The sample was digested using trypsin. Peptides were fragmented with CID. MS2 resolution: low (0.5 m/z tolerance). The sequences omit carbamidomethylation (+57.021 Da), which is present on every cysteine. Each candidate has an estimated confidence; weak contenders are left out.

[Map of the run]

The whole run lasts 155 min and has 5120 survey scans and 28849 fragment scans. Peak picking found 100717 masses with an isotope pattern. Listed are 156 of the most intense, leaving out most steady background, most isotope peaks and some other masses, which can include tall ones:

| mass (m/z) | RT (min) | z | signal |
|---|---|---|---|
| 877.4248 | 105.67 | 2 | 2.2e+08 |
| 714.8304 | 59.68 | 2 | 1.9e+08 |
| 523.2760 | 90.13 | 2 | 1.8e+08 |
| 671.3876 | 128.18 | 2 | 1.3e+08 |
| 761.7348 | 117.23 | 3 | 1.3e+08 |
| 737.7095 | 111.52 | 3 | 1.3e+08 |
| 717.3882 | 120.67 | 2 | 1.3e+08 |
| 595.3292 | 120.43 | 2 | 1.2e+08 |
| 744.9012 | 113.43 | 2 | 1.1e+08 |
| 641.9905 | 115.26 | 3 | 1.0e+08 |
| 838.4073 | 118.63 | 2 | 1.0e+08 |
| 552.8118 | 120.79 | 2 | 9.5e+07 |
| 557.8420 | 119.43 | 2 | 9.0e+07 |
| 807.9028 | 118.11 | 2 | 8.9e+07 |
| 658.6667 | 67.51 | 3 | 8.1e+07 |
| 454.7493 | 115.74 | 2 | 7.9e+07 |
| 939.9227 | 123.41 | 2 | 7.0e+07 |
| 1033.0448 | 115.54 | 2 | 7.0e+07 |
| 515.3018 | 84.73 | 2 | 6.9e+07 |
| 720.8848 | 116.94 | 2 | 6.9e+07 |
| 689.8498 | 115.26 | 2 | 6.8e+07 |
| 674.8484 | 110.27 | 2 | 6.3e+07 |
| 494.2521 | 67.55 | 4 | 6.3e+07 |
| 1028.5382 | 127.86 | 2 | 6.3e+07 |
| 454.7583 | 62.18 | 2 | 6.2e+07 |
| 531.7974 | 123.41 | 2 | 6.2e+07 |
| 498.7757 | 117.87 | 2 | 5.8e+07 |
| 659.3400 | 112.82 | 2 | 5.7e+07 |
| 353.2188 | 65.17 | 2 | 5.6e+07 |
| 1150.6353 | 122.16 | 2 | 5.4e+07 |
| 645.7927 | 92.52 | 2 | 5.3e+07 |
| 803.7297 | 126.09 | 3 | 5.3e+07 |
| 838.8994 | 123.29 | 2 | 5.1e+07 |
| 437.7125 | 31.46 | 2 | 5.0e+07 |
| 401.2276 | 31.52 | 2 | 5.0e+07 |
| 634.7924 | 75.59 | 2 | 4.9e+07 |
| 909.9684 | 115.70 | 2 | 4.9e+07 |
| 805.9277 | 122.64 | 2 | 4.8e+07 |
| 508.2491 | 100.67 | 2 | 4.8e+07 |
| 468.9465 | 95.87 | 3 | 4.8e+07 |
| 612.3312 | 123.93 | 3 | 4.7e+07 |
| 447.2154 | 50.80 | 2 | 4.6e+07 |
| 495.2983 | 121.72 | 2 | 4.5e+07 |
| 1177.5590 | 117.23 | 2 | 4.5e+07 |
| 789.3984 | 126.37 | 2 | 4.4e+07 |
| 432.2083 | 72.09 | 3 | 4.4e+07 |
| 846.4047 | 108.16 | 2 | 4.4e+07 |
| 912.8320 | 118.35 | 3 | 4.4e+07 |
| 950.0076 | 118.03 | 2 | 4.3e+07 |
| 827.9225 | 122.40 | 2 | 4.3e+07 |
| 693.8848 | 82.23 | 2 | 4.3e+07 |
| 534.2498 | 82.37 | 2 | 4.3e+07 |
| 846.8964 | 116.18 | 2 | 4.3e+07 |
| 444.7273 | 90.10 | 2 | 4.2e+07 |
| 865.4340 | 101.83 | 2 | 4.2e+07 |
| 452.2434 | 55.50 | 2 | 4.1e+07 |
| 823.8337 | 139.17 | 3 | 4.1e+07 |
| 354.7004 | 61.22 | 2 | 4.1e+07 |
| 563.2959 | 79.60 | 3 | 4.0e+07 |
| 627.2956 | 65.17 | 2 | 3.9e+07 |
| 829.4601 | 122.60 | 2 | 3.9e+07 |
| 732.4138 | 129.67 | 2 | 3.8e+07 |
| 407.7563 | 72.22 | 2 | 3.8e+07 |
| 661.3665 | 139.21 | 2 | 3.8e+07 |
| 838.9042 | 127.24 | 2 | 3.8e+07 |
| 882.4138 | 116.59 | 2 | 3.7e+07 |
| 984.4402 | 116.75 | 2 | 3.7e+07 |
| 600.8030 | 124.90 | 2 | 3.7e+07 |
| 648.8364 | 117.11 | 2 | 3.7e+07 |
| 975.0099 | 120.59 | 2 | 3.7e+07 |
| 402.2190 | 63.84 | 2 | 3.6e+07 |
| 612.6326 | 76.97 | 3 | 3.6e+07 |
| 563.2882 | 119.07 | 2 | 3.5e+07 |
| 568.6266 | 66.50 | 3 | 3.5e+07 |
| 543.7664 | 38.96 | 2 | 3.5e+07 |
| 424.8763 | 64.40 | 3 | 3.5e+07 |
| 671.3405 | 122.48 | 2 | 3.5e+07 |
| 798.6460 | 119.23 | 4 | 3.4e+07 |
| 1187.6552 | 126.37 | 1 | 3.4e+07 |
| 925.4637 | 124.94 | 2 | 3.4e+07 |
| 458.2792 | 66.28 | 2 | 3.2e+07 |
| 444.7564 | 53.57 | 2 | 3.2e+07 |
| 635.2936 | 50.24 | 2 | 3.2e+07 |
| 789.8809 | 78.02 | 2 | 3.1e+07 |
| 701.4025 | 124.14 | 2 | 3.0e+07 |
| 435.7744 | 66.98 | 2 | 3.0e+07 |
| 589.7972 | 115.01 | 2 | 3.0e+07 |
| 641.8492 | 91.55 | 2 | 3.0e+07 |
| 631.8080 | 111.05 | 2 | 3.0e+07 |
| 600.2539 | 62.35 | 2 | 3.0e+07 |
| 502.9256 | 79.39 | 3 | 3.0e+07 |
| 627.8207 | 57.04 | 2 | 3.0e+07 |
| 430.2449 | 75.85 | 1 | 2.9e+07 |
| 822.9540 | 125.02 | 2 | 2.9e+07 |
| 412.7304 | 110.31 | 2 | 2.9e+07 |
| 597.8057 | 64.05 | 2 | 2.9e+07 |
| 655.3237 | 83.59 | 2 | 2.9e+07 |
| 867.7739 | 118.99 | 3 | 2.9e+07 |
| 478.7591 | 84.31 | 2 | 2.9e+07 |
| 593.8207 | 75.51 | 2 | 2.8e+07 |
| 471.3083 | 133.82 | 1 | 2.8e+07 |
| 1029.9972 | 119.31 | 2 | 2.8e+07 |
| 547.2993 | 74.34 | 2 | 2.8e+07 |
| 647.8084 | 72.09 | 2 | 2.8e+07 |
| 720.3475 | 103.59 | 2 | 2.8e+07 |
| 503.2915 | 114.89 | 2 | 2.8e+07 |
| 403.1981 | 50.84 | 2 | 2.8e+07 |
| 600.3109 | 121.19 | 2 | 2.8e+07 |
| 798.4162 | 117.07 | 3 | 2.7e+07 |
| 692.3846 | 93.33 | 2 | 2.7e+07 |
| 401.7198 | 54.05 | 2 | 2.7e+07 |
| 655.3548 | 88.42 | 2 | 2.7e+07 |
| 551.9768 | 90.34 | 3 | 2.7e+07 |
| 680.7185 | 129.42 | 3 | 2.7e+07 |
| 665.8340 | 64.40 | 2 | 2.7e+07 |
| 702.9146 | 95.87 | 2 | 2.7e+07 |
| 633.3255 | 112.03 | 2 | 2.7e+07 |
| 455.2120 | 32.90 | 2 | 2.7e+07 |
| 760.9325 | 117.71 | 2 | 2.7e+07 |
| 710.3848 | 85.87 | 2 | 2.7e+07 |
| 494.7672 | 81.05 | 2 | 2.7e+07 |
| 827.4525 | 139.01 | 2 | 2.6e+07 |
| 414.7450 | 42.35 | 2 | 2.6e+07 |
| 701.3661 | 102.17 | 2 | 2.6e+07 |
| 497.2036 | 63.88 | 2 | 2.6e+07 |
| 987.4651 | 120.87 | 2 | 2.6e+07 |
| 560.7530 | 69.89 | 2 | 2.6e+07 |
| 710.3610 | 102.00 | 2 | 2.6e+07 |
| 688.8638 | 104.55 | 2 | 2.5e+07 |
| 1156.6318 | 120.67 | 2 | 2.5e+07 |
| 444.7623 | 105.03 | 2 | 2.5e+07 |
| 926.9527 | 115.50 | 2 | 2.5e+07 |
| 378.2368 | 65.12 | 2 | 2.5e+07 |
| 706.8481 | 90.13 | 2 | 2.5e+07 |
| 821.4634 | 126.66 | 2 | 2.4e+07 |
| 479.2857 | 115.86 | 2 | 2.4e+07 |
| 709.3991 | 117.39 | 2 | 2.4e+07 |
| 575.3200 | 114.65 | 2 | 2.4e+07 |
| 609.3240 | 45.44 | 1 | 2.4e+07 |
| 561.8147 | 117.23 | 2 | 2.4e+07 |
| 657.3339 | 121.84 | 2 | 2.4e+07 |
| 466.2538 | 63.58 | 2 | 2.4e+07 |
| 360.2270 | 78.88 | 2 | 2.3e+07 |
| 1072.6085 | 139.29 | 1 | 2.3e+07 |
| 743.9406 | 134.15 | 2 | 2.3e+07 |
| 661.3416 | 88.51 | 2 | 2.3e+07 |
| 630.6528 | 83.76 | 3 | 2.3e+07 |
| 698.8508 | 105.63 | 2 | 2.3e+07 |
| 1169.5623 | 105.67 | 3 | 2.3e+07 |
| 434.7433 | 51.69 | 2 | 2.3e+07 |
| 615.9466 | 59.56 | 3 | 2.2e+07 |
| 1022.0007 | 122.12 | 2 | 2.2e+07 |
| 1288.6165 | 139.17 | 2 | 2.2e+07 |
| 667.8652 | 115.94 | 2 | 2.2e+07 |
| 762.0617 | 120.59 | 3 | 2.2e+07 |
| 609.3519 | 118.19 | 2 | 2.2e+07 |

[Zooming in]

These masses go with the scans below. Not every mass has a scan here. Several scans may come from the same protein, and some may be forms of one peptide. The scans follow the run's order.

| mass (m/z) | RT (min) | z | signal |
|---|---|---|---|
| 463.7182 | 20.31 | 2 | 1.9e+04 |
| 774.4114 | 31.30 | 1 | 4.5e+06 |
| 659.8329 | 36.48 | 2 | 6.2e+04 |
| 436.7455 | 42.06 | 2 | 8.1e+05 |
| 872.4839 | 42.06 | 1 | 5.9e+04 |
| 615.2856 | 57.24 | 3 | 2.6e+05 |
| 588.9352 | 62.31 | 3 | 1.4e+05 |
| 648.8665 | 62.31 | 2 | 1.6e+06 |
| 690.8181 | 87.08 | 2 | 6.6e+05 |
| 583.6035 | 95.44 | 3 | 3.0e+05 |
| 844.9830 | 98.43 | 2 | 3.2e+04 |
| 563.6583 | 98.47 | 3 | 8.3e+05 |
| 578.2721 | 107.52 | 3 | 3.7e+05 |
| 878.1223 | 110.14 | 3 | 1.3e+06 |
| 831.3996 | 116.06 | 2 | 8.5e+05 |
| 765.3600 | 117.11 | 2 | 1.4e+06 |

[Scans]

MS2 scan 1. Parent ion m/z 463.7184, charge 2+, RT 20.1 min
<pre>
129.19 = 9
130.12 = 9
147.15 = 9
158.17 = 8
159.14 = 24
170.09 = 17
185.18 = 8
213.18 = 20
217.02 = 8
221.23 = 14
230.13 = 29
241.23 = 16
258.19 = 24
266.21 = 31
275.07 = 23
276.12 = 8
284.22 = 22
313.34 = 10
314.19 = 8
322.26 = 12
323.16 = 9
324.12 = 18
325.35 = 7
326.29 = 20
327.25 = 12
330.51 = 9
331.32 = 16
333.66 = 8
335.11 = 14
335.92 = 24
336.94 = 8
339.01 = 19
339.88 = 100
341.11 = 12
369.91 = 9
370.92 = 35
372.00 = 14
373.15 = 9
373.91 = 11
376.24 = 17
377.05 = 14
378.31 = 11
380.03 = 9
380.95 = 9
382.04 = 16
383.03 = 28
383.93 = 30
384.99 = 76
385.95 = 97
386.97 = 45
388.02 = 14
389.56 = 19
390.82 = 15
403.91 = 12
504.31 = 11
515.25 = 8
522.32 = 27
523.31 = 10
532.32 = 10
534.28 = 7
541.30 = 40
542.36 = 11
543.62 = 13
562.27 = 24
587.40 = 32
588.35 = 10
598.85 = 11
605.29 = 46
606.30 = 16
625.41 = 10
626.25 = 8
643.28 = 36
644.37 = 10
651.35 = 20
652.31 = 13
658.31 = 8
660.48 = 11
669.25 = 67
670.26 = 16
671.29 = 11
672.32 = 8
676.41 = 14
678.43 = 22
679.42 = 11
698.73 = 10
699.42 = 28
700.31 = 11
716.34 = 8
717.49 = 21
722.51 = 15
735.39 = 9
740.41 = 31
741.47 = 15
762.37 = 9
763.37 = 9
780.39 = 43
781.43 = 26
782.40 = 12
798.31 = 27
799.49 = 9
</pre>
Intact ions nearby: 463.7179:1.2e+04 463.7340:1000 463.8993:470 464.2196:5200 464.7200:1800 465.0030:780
Top hit: WAM[Oxidation]THHK
Probability: 0.95
From: Uncharacterized protein (Bd1937, Q6MLR9)
Peak assignments: y1-H2O 129.19; y1-NH3 130.12; y1 147.15; a2 230.13; b2 258.19; y2-H2O 266.21; y2 284.22; y6++ 370.92; y4 522.32; y4 iso1 523.31; b5 643.28; b5 iso1 644.37; y5-H2O 651.35; y5 669.25; y5 iso1 670.26; y6 740.41; y6 iso1 741.47; b6-H2O 762.37; b6 780.39; b6 iso1 781.43

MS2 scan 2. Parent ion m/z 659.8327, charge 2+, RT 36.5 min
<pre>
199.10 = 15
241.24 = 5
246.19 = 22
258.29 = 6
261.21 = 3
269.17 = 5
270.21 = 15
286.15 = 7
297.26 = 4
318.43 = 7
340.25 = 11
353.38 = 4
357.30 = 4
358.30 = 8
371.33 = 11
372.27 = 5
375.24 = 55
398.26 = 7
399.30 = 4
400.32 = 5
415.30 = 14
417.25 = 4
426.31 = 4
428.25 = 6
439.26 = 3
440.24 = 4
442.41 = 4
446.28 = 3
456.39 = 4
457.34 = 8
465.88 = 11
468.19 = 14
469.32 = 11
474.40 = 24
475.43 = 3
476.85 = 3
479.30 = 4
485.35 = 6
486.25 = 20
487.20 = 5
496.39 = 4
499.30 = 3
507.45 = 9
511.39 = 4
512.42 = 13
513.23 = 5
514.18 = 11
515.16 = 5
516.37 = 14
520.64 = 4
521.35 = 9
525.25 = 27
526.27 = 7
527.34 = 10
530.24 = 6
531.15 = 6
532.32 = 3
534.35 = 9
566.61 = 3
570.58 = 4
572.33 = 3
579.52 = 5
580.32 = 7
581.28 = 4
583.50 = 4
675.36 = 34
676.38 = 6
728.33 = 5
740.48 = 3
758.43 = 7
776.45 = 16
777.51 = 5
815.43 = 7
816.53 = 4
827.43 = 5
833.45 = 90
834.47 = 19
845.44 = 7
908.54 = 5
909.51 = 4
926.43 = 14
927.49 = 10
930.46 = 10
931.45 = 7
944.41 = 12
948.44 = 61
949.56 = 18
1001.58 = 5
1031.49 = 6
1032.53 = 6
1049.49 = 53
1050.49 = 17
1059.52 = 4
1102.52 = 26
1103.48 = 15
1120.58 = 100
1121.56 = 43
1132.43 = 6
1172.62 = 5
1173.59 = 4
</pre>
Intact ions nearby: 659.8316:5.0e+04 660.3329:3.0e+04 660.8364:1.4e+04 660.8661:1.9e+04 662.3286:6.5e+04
Top hit: VVATDGTNSVGGNK
Probability: 0.99
From: Fibronectin type-III domain-containing protein (Bd3027, Q6MIW8)
Peak assignments: b2 199.10; y2 261.21; b3 270.21; y4-H2O 357.30; b4 371.33; y4 375.24; y5-NH3 457.34; y10-H2O++ 465.88; b5-H2O 468.19; y5 474.40; y5 iso1 475.43; b5 486.25; b5 iso1 487.20; y11-H2O++ 516.37; b6-H2O 525.25; b6-H2O iso1 526.27; y7 675.36; y7 iso1 676.38; y8 776.45; y8 iso1 777.51; y9-H2O 815.43; y9-H2O iso1 816.53; b9-H2O 827.43; y9 833.45; y9 iso1 834.47; b9 845.44; b10-H2O 926.43; y10-H2O 930.46; b10 944.41; y10 948.44; y10 iso1 949.56; b11 1001.58; y11-H2O 1031.49; y11 1049.49; y11 iso1 1050.49; y12-H2O 1102.52; y12 1120.58; y12 iso1 1121.56; b13 1172.62; b13 iso1 1173.59

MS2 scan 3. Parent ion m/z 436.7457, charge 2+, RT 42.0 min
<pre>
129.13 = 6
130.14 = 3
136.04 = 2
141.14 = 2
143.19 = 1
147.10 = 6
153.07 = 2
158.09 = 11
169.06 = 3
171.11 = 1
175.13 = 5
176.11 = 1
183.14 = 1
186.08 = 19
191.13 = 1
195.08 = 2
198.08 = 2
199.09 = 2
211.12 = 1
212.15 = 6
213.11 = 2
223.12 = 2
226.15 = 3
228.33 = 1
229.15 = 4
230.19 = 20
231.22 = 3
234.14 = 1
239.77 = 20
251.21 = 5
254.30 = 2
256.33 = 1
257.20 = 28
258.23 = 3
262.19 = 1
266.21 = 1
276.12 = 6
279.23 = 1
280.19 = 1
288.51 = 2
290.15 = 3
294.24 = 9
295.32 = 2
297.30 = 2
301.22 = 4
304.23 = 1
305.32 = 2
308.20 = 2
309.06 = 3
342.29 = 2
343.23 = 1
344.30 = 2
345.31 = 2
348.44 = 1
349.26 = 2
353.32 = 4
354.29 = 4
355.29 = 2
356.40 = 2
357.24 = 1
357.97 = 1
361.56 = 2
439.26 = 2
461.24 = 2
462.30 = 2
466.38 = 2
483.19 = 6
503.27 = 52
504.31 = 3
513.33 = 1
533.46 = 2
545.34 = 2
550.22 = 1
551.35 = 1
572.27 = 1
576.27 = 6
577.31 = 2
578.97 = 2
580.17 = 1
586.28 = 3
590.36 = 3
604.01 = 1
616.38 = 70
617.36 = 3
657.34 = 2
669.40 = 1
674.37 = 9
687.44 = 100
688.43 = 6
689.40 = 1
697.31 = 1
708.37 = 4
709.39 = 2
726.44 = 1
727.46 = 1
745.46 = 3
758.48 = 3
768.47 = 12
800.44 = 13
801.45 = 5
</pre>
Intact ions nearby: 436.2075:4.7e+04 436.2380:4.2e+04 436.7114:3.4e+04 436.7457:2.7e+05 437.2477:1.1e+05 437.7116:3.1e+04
Top hit: NAALLNEK
Probability: 0.99
From: Uncharacterized protein (Bd1937, Q6MLR9)
Peak assignments: y1-H2O 129.13; y1 147.10; a2 158.09; b2-NH3 169.06; b2 186.08; a3 229.15; b3 257.20; y2 276.12; b5 483.19; y4 503.27; y4 iso1 504.31; y5 616.38; y5 iso1 617.36; y6 687.44; y6 iso1 688.43; b7-H2O 708.37; y7 758.48

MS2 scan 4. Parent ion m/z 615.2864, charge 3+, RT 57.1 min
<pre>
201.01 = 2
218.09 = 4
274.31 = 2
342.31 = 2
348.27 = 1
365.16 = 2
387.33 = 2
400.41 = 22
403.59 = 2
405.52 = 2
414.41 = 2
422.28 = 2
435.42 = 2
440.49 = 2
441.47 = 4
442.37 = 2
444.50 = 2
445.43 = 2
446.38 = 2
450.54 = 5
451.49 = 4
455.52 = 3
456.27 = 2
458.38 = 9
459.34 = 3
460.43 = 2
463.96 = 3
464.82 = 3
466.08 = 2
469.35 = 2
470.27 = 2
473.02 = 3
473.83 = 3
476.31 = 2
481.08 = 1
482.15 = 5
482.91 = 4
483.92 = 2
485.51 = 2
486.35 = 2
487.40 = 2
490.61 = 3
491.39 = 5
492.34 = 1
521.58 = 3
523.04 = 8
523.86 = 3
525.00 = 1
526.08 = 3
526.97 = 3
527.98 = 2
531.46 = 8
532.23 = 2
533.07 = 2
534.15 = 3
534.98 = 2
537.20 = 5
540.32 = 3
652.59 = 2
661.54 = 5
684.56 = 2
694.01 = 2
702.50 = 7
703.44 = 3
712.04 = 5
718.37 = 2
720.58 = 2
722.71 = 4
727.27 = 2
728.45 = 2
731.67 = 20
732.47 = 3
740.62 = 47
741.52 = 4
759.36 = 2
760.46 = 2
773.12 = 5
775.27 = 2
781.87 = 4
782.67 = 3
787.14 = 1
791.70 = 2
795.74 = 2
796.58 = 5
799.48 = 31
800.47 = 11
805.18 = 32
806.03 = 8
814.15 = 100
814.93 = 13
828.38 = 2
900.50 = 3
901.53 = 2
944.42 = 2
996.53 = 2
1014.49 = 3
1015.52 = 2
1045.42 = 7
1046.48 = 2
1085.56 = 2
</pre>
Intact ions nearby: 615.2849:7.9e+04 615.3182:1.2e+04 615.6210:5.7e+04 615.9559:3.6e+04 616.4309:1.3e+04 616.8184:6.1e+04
Top hit: GCM[Oxidation]GTVHANTPEDAIVR
Probability: 0.99
From: CpaF protein (cpaF, Q6MPQ4)
Peak assignments: b2 218.09; y3 387.33; y7++ 400.41; b4 422.28; y4 458.38; y4 iso1 459.34; b10++ or b5 523.04; y12++ 661.54; b13++ 694.01; y6 702.50; y6 iso1 703.44; y13++ 712.04; y14-H2O++ 731.67; y14++ 740.62; y7 799.48; y7 iso1 800.47; y15-H2O++ 805.18; y15++ 814.15; y8 900.50; y8 iso1 901.53; y9 1014.49; y9 iso1 1015.52; b10 1045.42; b10 iso1 1046.48

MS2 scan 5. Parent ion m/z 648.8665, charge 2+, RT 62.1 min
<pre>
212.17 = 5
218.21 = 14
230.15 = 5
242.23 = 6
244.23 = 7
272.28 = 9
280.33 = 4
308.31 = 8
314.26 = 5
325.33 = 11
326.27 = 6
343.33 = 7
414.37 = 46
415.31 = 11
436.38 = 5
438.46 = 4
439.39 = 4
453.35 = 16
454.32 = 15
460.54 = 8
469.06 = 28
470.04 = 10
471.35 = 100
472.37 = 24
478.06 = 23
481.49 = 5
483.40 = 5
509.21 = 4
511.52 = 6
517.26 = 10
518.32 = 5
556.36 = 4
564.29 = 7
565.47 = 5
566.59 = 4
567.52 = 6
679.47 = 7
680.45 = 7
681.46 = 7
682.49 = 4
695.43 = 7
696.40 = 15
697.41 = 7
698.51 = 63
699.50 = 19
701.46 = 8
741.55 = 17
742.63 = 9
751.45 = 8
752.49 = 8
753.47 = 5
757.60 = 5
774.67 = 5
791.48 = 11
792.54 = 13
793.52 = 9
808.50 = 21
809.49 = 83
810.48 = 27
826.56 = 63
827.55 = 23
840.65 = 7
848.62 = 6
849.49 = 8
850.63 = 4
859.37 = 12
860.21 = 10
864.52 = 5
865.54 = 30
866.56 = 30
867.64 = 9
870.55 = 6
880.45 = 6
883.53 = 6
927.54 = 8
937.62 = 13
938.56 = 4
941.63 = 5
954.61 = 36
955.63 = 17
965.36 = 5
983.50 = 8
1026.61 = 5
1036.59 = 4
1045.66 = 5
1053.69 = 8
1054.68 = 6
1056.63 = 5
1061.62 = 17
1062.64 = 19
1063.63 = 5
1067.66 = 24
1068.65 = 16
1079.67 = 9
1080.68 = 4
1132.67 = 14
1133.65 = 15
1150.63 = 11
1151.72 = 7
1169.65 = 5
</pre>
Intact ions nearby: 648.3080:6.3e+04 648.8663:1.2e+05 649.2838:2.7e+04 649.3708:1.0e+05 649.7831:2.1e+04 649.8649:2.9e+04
Top hit: QTIQQNLGPVAK
Probability: 0.99
From: CpaF protein (cpaF, Q6MPQ4)
Peak assignments: b2-H2O 212.17; y2 218.21; b2 230.15; b3-H2O 325.33; b3 343.33; y4 414.37; y4 iso1 415.31; b4-H2O or y5-H2O 453.35; y5 or b4 471.35; y9++ 478.06; y6-NH3 567.52; y7-NH3 681.46; b6-H2O 695.43; b6-NH3 696.40; b6-NH3 iso1 697.41; y7 698.51; y7 iso1 699.50; b7-H2O 808.50; b7-NH3 or y8-NH3 809.49; y8 826.56; y8 iso1 827.55; b8-H2O 865.54; b8-NH3 866.56; b8-NH3 iso1 867.64; b8 883.53; y9-NH3 937.62; y9-NH3 iso1 938.56; y9 954.61; y9 iso1 955.63; b10-H2O 1061.62; b10-NH3 1062.64; b10-NH3 iso1 1063.63; y10 1067.66; y10 iso1 1068.65; b10 1079.67; b10 iso1 1080.68; b11-H2O 1132.67; b11-NH3 1133.65; b11 1150.63

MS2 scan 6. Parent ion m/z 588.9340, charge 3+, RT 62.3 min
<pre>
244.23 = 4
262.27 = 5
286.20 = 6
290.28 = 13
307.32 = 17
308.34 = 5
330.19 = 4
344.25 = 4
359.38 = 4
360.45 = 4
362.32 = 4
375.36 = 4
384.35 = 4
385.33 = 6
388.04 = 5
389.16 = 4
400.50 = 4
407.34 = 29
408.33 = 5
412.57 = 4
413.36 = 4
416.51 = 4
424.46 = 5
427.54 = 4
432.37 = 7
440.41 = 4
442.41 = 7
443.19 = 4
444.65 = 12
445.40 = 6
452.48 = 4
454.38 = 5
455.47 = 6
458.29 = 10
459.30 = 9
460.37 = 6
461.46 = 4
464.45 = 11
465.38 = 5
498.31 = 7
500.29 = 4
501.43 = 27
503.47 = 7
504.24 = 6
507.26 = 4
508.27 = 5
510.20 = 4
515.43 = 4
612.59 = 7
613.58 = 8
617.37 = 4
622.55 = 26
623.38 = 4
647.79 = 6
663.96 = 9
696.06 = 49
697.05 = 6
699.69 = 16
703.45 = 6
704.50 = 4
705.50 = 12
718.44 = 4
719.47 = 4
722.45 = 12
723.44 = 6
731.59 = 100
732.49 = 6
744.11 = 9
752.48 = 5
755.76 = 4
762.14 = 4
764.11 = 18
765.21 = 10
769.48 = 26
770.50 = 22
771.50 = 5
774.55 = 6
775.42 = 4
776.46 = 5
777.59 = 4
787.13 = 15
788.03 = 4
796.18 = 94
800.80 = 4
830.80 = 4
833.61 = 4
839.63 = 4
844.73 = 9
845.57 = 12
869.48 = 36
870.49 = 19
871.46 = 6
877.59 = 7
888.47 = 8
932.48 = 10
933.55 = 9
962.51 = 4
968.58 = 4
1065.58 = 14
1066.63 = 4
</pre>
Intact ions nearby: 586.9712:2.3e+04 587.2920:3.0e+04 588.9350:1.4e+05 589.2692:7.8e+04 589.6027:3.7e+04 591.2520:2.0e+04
Top hit: SSEAM[Oxidation]ELLNAM[Oxidation]NTGHK
Probability: 0.99
From: CpaF protein (cpaF, Q6MPQ4)
Peak assignments: y8++ 444.65; y12+++ 464.45; y9++ 501.43; y11++ 622.55; y12++ 696.06; y6 703.45; y13-H2O++ 722.45; y13++ 731.59; y14++ 796.18; y8 888.47

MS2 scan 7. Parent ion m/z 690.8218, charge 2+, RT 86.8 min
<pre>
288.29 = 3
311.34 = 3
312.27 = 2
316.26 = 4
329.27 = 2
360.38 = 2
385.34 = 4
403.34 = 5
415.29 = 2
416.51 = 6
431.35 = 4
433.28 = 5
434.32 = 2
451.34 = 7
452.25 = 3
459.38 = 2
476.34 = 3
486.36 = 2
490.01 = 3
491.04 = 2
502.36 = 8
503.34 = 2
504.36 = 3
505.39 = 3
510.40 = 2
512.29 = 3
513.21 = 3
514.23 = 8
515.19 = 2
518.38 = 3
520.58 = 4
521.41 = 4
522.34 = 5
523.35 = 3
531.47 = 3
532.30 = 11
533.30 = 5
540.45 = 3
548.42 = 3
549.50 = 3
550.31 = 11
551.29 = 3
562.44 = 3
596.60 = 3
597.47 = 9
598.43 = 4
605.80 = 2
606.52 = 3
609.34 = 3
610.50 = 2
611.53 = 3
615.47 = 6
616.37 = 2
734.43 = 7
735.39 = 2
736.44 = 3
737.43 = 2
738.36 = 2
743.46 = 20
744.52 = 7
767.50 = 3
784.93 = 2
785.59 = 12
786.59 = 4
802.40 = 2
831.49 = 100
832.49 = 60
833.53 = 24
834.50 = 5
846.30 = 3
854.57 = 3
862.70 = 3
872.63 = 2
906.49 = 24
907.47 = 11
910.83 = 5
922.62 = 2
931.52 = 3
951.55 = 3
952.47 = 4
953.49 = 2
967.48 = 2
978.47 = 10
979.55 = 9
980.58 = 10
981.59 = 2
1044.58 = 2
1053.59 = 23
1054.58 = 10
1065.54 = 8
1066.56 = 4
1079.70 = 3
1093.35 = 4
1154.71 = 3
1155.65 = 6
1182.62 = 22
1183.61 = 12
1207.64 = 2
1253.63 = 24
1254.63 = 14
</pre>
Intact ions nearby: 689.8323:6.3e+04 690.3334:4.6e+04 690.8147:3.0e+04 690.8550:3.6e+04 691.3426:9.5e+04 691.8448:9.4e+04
Top hit: VSESFPSEDDLR
Probability: 0.99
From: CpaF protein (cpaF, Q6MPQ4)
Peak assignments: b3 316.26; y4 518.38; a5 522.34; b5-H2O 532.30; b5 550.31; b5 iso1 551.29; y7 831.49; y7 iso1 832.49; y8 or b9 978.47; y9 1065.54; y9 iso1 1066.56

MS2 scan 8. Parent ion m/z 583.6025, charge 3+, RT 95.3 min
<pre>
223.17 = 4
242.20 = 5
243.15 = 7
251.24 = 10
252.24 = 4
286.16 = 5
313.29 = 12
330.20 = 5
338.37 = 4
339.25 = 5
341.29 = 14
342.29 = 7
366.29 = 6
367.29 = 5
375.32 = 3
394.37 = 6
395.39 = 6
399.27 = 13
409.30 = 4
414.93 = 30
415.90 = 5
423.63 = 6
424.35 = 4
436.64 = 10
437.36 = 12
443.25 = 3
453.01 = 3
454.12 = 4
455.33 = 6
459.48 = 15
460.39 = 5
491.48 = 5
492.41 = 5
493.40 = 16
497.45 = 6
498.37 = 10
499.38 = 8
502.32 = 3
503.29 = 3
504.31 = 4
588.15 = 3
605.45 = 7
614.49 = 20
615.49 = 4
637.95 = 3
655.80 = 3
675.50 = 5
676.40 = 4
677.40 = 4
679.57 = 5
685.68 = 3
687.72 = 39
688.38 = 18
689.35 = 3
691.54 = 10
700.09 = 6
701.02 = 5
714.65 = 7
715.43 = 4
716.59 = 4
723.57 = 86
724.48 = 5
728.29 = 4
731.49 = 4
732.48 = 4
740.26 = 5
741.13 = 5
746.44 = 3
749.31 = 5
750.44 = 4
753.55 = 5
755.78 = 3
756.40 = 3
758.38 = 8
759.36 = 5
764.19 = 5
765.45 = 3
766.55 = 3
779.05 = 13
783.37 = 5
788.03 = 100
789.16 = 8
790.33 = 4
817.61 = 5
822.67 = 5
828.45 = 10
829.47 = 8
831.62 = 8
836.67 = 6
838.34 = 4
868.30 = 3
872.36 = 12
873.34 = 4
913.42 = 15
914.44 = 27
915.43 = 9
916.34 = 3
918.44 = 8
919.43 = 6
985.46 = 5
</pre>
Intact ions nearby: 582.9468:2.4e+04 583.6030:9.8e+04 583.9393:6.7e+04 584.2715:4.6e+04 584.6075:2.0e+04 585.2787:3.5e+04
Against scan 6, the neutral mass is about 15.99 Da lighter. Moved by the same mass, divided by the ion's charge: that scan's y8 to 872.36, y8++ to 436.64, y9++ to 493.40, y11++ to 614.49, y13++ to 723.57.
Top hit: SSEAM[Oxidation]ELLNAMNTGHK
Probability: 0.99
From: CpaF protein (cpaF, Q6MPQ4)
Peak assignments: y3 341.29; b4 375.32; y8++ 436.64; y9++ 493.40; y11++ 614.49; y12++ or y6 687.72; y13++ 723.57; y7 758.38; y7 iso1 759.36; y14-H2O++ 779.05; y14++ 788.03; y8 872.36; y8 iso1 873.34; y9 985.46

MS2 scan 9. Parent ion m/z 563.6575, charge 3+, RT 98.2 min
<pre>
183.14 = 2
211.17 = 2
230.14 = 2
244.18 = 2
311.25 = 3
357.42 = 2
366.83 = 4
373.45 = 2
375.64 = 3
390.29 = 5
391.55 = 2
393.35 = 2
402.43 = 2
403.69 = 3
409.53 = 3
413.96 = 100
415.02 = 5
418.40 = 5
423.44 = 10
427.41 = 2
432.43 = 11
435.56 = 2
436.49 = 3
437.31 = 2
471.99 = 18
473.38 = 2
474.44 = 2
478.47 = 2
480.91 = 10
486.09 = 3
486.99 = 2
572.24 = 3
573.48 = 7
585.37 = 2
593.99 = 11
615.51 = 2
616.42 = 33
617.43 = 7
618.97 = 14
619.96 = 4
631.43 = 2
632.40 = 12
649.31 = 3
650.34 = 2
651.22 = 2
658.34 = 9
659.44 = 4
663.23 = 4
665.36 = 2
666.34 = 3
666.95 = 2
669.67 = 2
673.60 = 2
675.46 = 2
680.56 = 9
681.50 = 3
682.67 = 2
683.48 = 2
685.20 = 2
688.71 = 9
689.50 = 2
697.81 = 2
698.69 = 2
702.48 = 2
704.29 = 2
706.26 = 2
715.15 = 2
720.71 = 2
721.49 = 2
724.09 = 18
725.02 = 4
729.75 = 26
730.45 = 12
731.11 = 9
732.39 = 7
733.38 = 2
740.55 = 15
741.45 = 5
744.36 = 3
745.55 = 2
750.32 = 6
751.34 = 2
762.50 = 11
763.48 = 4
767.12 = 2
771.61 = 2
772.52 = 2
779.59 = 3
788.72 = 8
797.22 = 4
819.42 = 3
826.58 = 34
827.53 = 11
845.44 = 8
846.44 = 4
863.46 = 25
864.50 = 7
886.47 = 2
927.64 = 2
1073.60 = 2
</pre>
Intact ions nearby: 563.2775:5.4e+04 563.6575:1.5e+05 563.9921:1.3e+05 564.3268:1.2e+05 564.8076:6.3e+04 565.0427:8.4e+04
Top hit: IPDHVTVTPIIINEK
Probability: 0.99
From: Uncharacterized protein (Bd1937, Q6MLR9)
Peak assignments: b2 211.17; y3 390.29; y7++ 413.96; b8-H2O++ 423.44; b8++ 432.43; b9-H2O++ 471.99; b9++ 480.91; b11++ 593.99; y5 616.42; y5 iso1 617.43; y13-H2O++ 731.11; b7 762.50; b7 iso1 763.48; y7 826.58; y7 iso1 827.53; b8-H2O 845.44; b8-H2O iso1 846.44; b8 863.46; b8 iso1 864.50; y8 927.64; b10 1073.60

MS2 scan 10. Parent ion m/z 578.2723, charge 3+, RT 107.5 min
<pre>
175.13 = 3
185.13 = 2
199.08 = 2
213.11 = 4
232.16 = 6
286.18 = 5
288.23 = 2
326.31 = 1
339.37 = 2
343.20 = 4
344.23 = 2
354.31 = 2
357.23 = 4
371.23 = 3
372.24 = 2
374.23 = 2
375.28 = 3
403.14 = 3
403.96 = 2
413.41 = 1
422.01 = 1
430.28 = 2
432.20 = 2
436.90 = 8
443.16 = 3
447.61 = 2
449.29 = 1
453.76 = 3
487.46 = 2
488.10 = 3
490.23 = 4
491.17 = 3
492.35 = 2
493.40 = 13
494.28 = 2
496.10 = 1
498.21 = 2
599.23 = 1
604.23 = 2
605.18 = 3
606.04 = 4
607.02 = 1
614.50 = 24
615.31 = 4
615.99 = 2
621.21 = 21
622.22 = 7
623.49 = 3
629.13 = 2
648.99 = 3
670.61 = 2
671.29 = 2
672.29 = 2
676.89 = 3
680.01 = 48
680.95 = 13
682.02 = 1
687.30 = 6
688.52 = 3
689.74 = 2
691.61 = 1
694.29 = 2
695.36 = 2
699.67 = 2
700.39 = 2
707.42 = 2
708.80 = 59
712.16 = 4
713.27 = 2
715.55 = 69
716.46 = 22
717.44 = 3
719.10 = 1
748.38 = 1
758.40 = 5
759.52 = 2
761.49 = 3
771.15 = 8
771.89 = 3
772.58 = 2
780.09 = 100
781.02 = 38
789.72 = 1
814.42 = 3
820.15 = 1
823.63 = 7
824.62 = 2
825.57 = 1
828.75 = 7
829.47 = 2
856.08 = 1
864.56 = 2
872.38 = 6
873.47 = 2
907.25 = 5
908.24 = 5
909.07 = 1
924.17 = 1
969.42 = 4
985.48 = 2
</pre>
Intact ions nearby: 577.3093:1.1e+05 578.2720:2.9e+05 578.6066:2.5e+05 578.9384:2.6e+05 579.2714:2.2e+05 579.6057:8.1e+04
Against scan 8, this peptide measures about 15.99 Da lighter. The peaks in common include scan 8's b4, y7, y8, y8++, y9, y9++ and y11++. Moved by the same mass, divided by the ion's charge: that scan's y13++ to 715.55, y14++ to 780.09.
Top hit: SSEAMELLNAMNTGHK
Probability: 0.99
From: CpaF protein (cpaF, Q6MPQ4)
Peak assignments: b2 175.13; b4 375.28; y8++ 436.90; y9++ 493.40; y11++ 614.50; y12++ 680.01; y6 687.30; y13++ 715.55; y7 758.40; y7 iso1 759.52; y14-H2O++ or y14-NH3++ 771.15; y14++ 780.09; y8 872.38; y8 iso1 873.47; y9 985.48

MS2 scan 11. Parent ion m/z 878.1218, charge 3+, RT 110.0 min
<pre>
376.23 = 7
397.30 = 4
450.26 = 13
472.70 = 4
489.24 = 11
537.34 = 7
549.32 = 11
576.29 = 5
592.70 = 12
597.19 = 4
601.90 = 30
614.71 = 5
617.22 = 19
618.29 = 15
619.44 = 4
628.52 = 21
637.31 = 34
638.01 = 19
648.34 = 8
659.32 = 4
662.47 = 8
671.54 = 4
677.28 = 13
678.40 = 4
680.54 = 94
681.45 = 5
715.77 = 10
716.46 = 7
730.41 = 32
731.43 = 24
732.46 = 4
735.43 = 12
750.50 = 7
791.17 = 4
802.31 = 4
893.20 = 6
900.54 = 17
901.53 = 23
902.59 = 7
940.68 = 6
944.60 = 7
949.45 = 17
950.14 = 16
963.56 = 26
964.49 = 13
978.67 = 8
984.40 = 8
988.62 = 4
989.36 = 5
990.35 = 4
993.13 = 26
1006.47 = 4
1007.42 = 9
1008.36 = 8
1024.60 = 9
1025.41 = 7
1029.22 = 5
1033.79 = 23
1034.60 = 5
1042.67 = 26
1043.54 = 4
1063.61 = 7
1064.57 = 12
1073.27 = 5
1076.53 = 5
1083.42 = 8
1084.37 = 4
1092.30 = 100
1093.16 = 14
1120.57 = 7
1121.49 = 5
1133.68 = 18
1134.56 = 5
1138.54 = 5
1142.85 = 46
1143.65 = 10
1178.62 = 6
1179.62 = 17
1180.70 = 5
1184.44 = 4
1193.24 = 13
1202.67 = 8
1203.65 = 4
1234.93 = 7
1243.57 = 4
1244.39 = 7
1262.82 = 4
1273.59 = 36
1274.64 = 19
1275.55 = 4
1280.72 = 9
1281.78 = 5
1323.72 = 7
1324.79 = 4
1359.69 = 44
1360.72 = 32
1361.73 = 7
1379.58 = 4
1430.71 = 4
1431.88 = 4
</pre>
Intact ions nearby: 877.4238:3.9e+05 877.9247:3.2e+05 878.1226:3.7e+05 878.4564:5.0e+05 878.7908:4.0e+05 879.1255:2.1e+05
Top hit: HQAPAATPVAEEAPEGIDLSVVTTTK
Probability: 0.99
From: Uncharacterized protein (Bd1937, Q6MLR9)
Peak assignments: y4 450.26; y5 549.32; b6 576.29; b12++ 601.90; b13-H2O++ 628.52; b13++ 637.31; y6 648.34; b7-H2O 659.32; b7 677.28; b7 iso1 678.40; y13++ 680.54; y14++ 715.77; y7 735.43; b15++ 750.50; b10 944.60; b19++ 949.45; y9 963.56; y9 iso1 964.49; y19++ 978.67; b20++ 993.13; y20++ 1029.22; b21-H2O++ 1033.79; b21++ 1042.67; y21++ 1064.57; y10 1076.53; b22++ 1092.30; y11 1133.68; y11 iso1 1134.56; b23++ 1142.85; b24++ 1193.24; b12 1202.67; b12 iso1 1203.65; y12 1262.82; b13 1273.59; b13 iso1 1274.64; y13 1359.69; y13 iso1 1360.72; y14 1430.71; y14 iso1 1431.88

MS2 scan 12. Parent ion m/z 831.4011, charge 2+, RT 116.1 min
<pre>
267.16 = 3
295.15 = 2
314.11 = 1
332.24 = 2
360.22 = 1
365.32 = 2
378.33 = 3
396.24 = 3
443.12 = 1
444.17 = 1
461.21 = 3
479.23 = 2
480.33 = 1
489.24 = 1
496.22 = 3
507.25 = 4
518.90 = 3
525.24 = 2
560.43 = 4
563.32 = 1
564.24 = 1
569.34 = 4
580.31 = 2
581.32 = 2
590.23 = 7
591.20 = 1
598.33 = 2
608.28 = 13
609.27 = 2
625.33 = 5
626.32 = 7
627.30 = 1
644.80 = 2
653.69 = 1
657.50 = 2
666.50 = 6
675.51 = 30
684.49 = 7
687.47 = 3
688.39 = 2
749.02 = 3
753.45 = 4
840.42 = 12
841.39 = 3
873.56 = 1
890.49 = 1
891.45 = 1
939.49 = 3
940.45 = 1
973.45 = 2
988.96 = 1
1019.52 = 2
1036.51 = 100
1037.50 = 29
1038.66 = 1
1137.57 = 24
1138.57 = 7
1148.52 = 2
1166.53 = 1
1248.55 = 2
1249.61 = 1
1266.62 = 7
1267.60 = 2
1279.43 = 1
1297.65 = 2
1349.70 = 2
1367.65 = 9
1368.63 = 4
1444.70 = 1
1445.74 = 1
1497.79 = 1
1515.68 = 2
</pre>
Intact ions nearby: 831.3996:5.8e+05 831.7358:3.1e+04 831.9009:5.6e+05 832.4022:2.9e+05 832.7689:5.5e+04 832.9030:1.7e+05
Top hit: FFTETPVSQEMFAK
Probability: 0.99
From: Uncharacterized protein (Bd1937, Q6MLR9)
Peak assignments: a2 267.16; y3 365.32; b3-H2O 378.33; b3 396.24; y8-H2O++ 461.21; y4 496.22; b4-H2O 507.25; y9++ 518.90; b4 525.24; y10-H2O++ 560.43; y10++ 569.34; a5 598.33; b5-H2O or y5-NH3 608.28; y5 625.33; b5 626.32; b5 iso1 627.30; y12-H2O++ 675.51; y12++ 684.49; y13-H2O++ 749.02; y6 753.45; y7 840.42; y7 iso1 841.39; y8 939.49; y8 iso1 940.45; y9 1036.51; y10 1137.57; b10 1166.53; y11-H2O 1248.55; y11 1266.62; y11 iso1 1267.60; b11 1297.65; y12-H2O 1349.70; y12 1367.65; y12 iso1 1368.63; b12 1444.70; b12 iso1 1445.74; b13 1515.68

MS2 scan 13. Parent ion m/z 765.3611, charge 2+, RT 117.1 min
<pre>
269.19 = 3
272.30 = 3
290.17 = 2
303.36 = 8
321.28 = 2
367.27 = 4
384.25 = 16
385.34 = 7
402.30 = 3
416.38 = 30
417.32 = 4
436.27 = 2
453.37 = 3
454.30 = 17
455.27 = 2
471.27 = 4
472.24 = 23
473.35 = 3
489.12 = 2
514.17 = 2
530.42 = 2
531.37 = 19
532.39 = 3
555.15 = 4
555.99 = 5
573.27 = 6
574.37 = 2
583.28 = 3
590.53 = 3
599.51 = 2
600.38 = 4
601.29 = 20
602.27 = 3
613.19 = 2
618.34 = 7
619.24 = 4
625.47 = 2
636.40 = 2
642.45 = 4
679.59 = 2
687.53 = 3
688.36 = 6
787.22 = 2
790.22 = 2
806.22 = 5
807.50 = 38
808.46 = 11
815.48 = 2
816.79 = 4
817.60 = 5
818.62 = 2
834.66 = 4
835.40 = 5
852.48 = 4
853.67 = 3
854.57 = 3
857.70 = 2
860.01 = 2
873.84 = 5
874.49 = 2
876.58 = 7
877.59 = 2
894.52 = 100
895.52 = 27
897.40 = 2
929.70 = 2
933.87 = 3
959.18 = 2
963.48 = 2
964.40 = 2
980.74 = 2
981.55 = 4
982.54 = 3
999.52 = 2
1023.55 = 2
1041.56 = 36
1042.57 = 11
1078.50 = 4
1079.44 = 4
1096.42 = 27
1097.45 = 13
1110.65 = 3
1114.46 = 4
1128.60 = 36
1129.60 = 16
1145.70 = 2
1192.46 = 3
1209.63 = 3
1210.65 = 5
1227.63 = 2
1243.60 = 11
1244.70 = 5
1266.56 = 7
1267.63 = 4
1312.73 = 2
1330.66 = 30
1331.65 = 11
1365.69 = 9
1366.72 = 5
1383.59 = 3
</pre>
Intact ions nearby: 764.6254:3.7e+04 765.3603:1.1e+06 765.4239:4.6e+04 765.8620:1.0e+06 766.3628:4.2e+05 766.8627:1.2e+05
Top hit: QASDSFSFEDLGVK
Probability: 0.99
From: Uncharacterized protein (Bd1937, Q6MLR9)
Peak assignments: b3-H2O 269.19; y3 303.36; b4-H2O 384.25; b4 402.30; y4 416.38; y4 iso1 417.32; b5-H2O 471.27; b5-NH3 472.24; b5-NH3 iso1 473.35; y5 531.37; y5 iso1 532.39; b6-H2O 618.34; b6 636.40; y6-H2O 642.45; y7 807.50; y7 iso1 808.46; b8-H2O 852.48; y8-H2O 876.58; y8-H2O iso1 877.59; y8 894.52; y8 iso1 895.52; b9 999.52; y9-H2O 1023.55; y9 1041.56; y9 iso1 1042.57; b10-H2O 1096.42; y10-H2O 1110.65; b10 1114.46; y10 1128.60; y10 iso1 1129.60; b11-H2O 1209.63; b11 1227.63; y11 1243.60; y11 iso1 1244.70; b12-H2O 1266.56; y12-H2O 1312.73; y12 1330.66; y12 iso1 1331.65; b13-H2O 1365.69

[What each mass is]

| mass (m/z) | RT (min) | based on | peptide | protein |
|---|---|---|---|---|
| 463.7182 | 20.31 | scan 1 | WAM[Oxidation]THHK | Uncharacterized protein (Q6MLR9) |
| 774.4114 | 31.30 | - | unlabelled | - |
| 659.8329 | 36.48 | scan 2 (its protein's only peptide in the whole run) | VVATDGTNSVGGNK | Fibronectin type-III domain-containing protein (Q6MIW8) (rests on one peptide) |
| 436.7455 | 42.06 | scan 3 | NAALLNEK | Uncharacterized protein (Q6MLR9) |
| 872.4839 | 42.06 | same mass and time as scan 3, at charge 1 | NAALLNEK | Uncharacterized protein (Q6MLR9) |
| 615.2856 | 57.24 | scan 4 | GCM[Oxidation]GTVHANTPEDAIVR | cpaF |
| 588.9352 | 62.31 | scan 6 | SSEAM[Oxidation]ELLNAM[Oxidation]NTGHK | cpaF |
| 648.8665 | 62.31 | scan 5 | QTIQQNLGPVAK | cpaF |
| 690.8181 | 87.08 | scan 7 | VSESFPSEDDLR | cpaF |
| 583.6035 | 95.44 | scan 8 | SSEAM[Oxidation]ELLNAMNTGHK | cpaF |
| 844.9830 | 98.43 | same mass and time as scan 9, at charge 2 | IPDHVTVTPIIINEK | Uncharacterized protein (Q6MLR9) |
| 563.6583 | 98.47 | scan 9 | IPDHVTVTPIIINEK | Uncharacterized protein (Q6MLR9) |
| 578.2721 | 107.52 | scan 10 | SSEAMELLNAMNTGHK | cpaF |
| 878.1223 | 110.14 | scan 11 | HQAPAATPVAEEAPEGIDLSVVTTTK | Uncharacterized protein (Q6MLR9) |
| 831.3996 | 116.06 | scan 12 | FFTETPVSQEMFAK | Uncharacterized protein (Q6MLR9) |
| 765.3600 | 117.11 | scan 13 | QASDSFSFEDLGVK | Uncharacterized protein (Q6MLR9) |

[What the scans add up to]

- Scans 1, 3, 9, 11, 12 and 13: 6 peptides of Uncharacterized protein (Bd1937, Q6MLR9). These scans cover residues 107-113, 121-134, 194-233, 400-407 and 493-507 of its 543 residues.
- Scans 4, 5, 6, 7, 8 and 10: 4 peptides of CpaF protein (cpaF, Q6MPQ4). These scans cover residues 10-21, 50-61 and 228-260 of its 368 residues.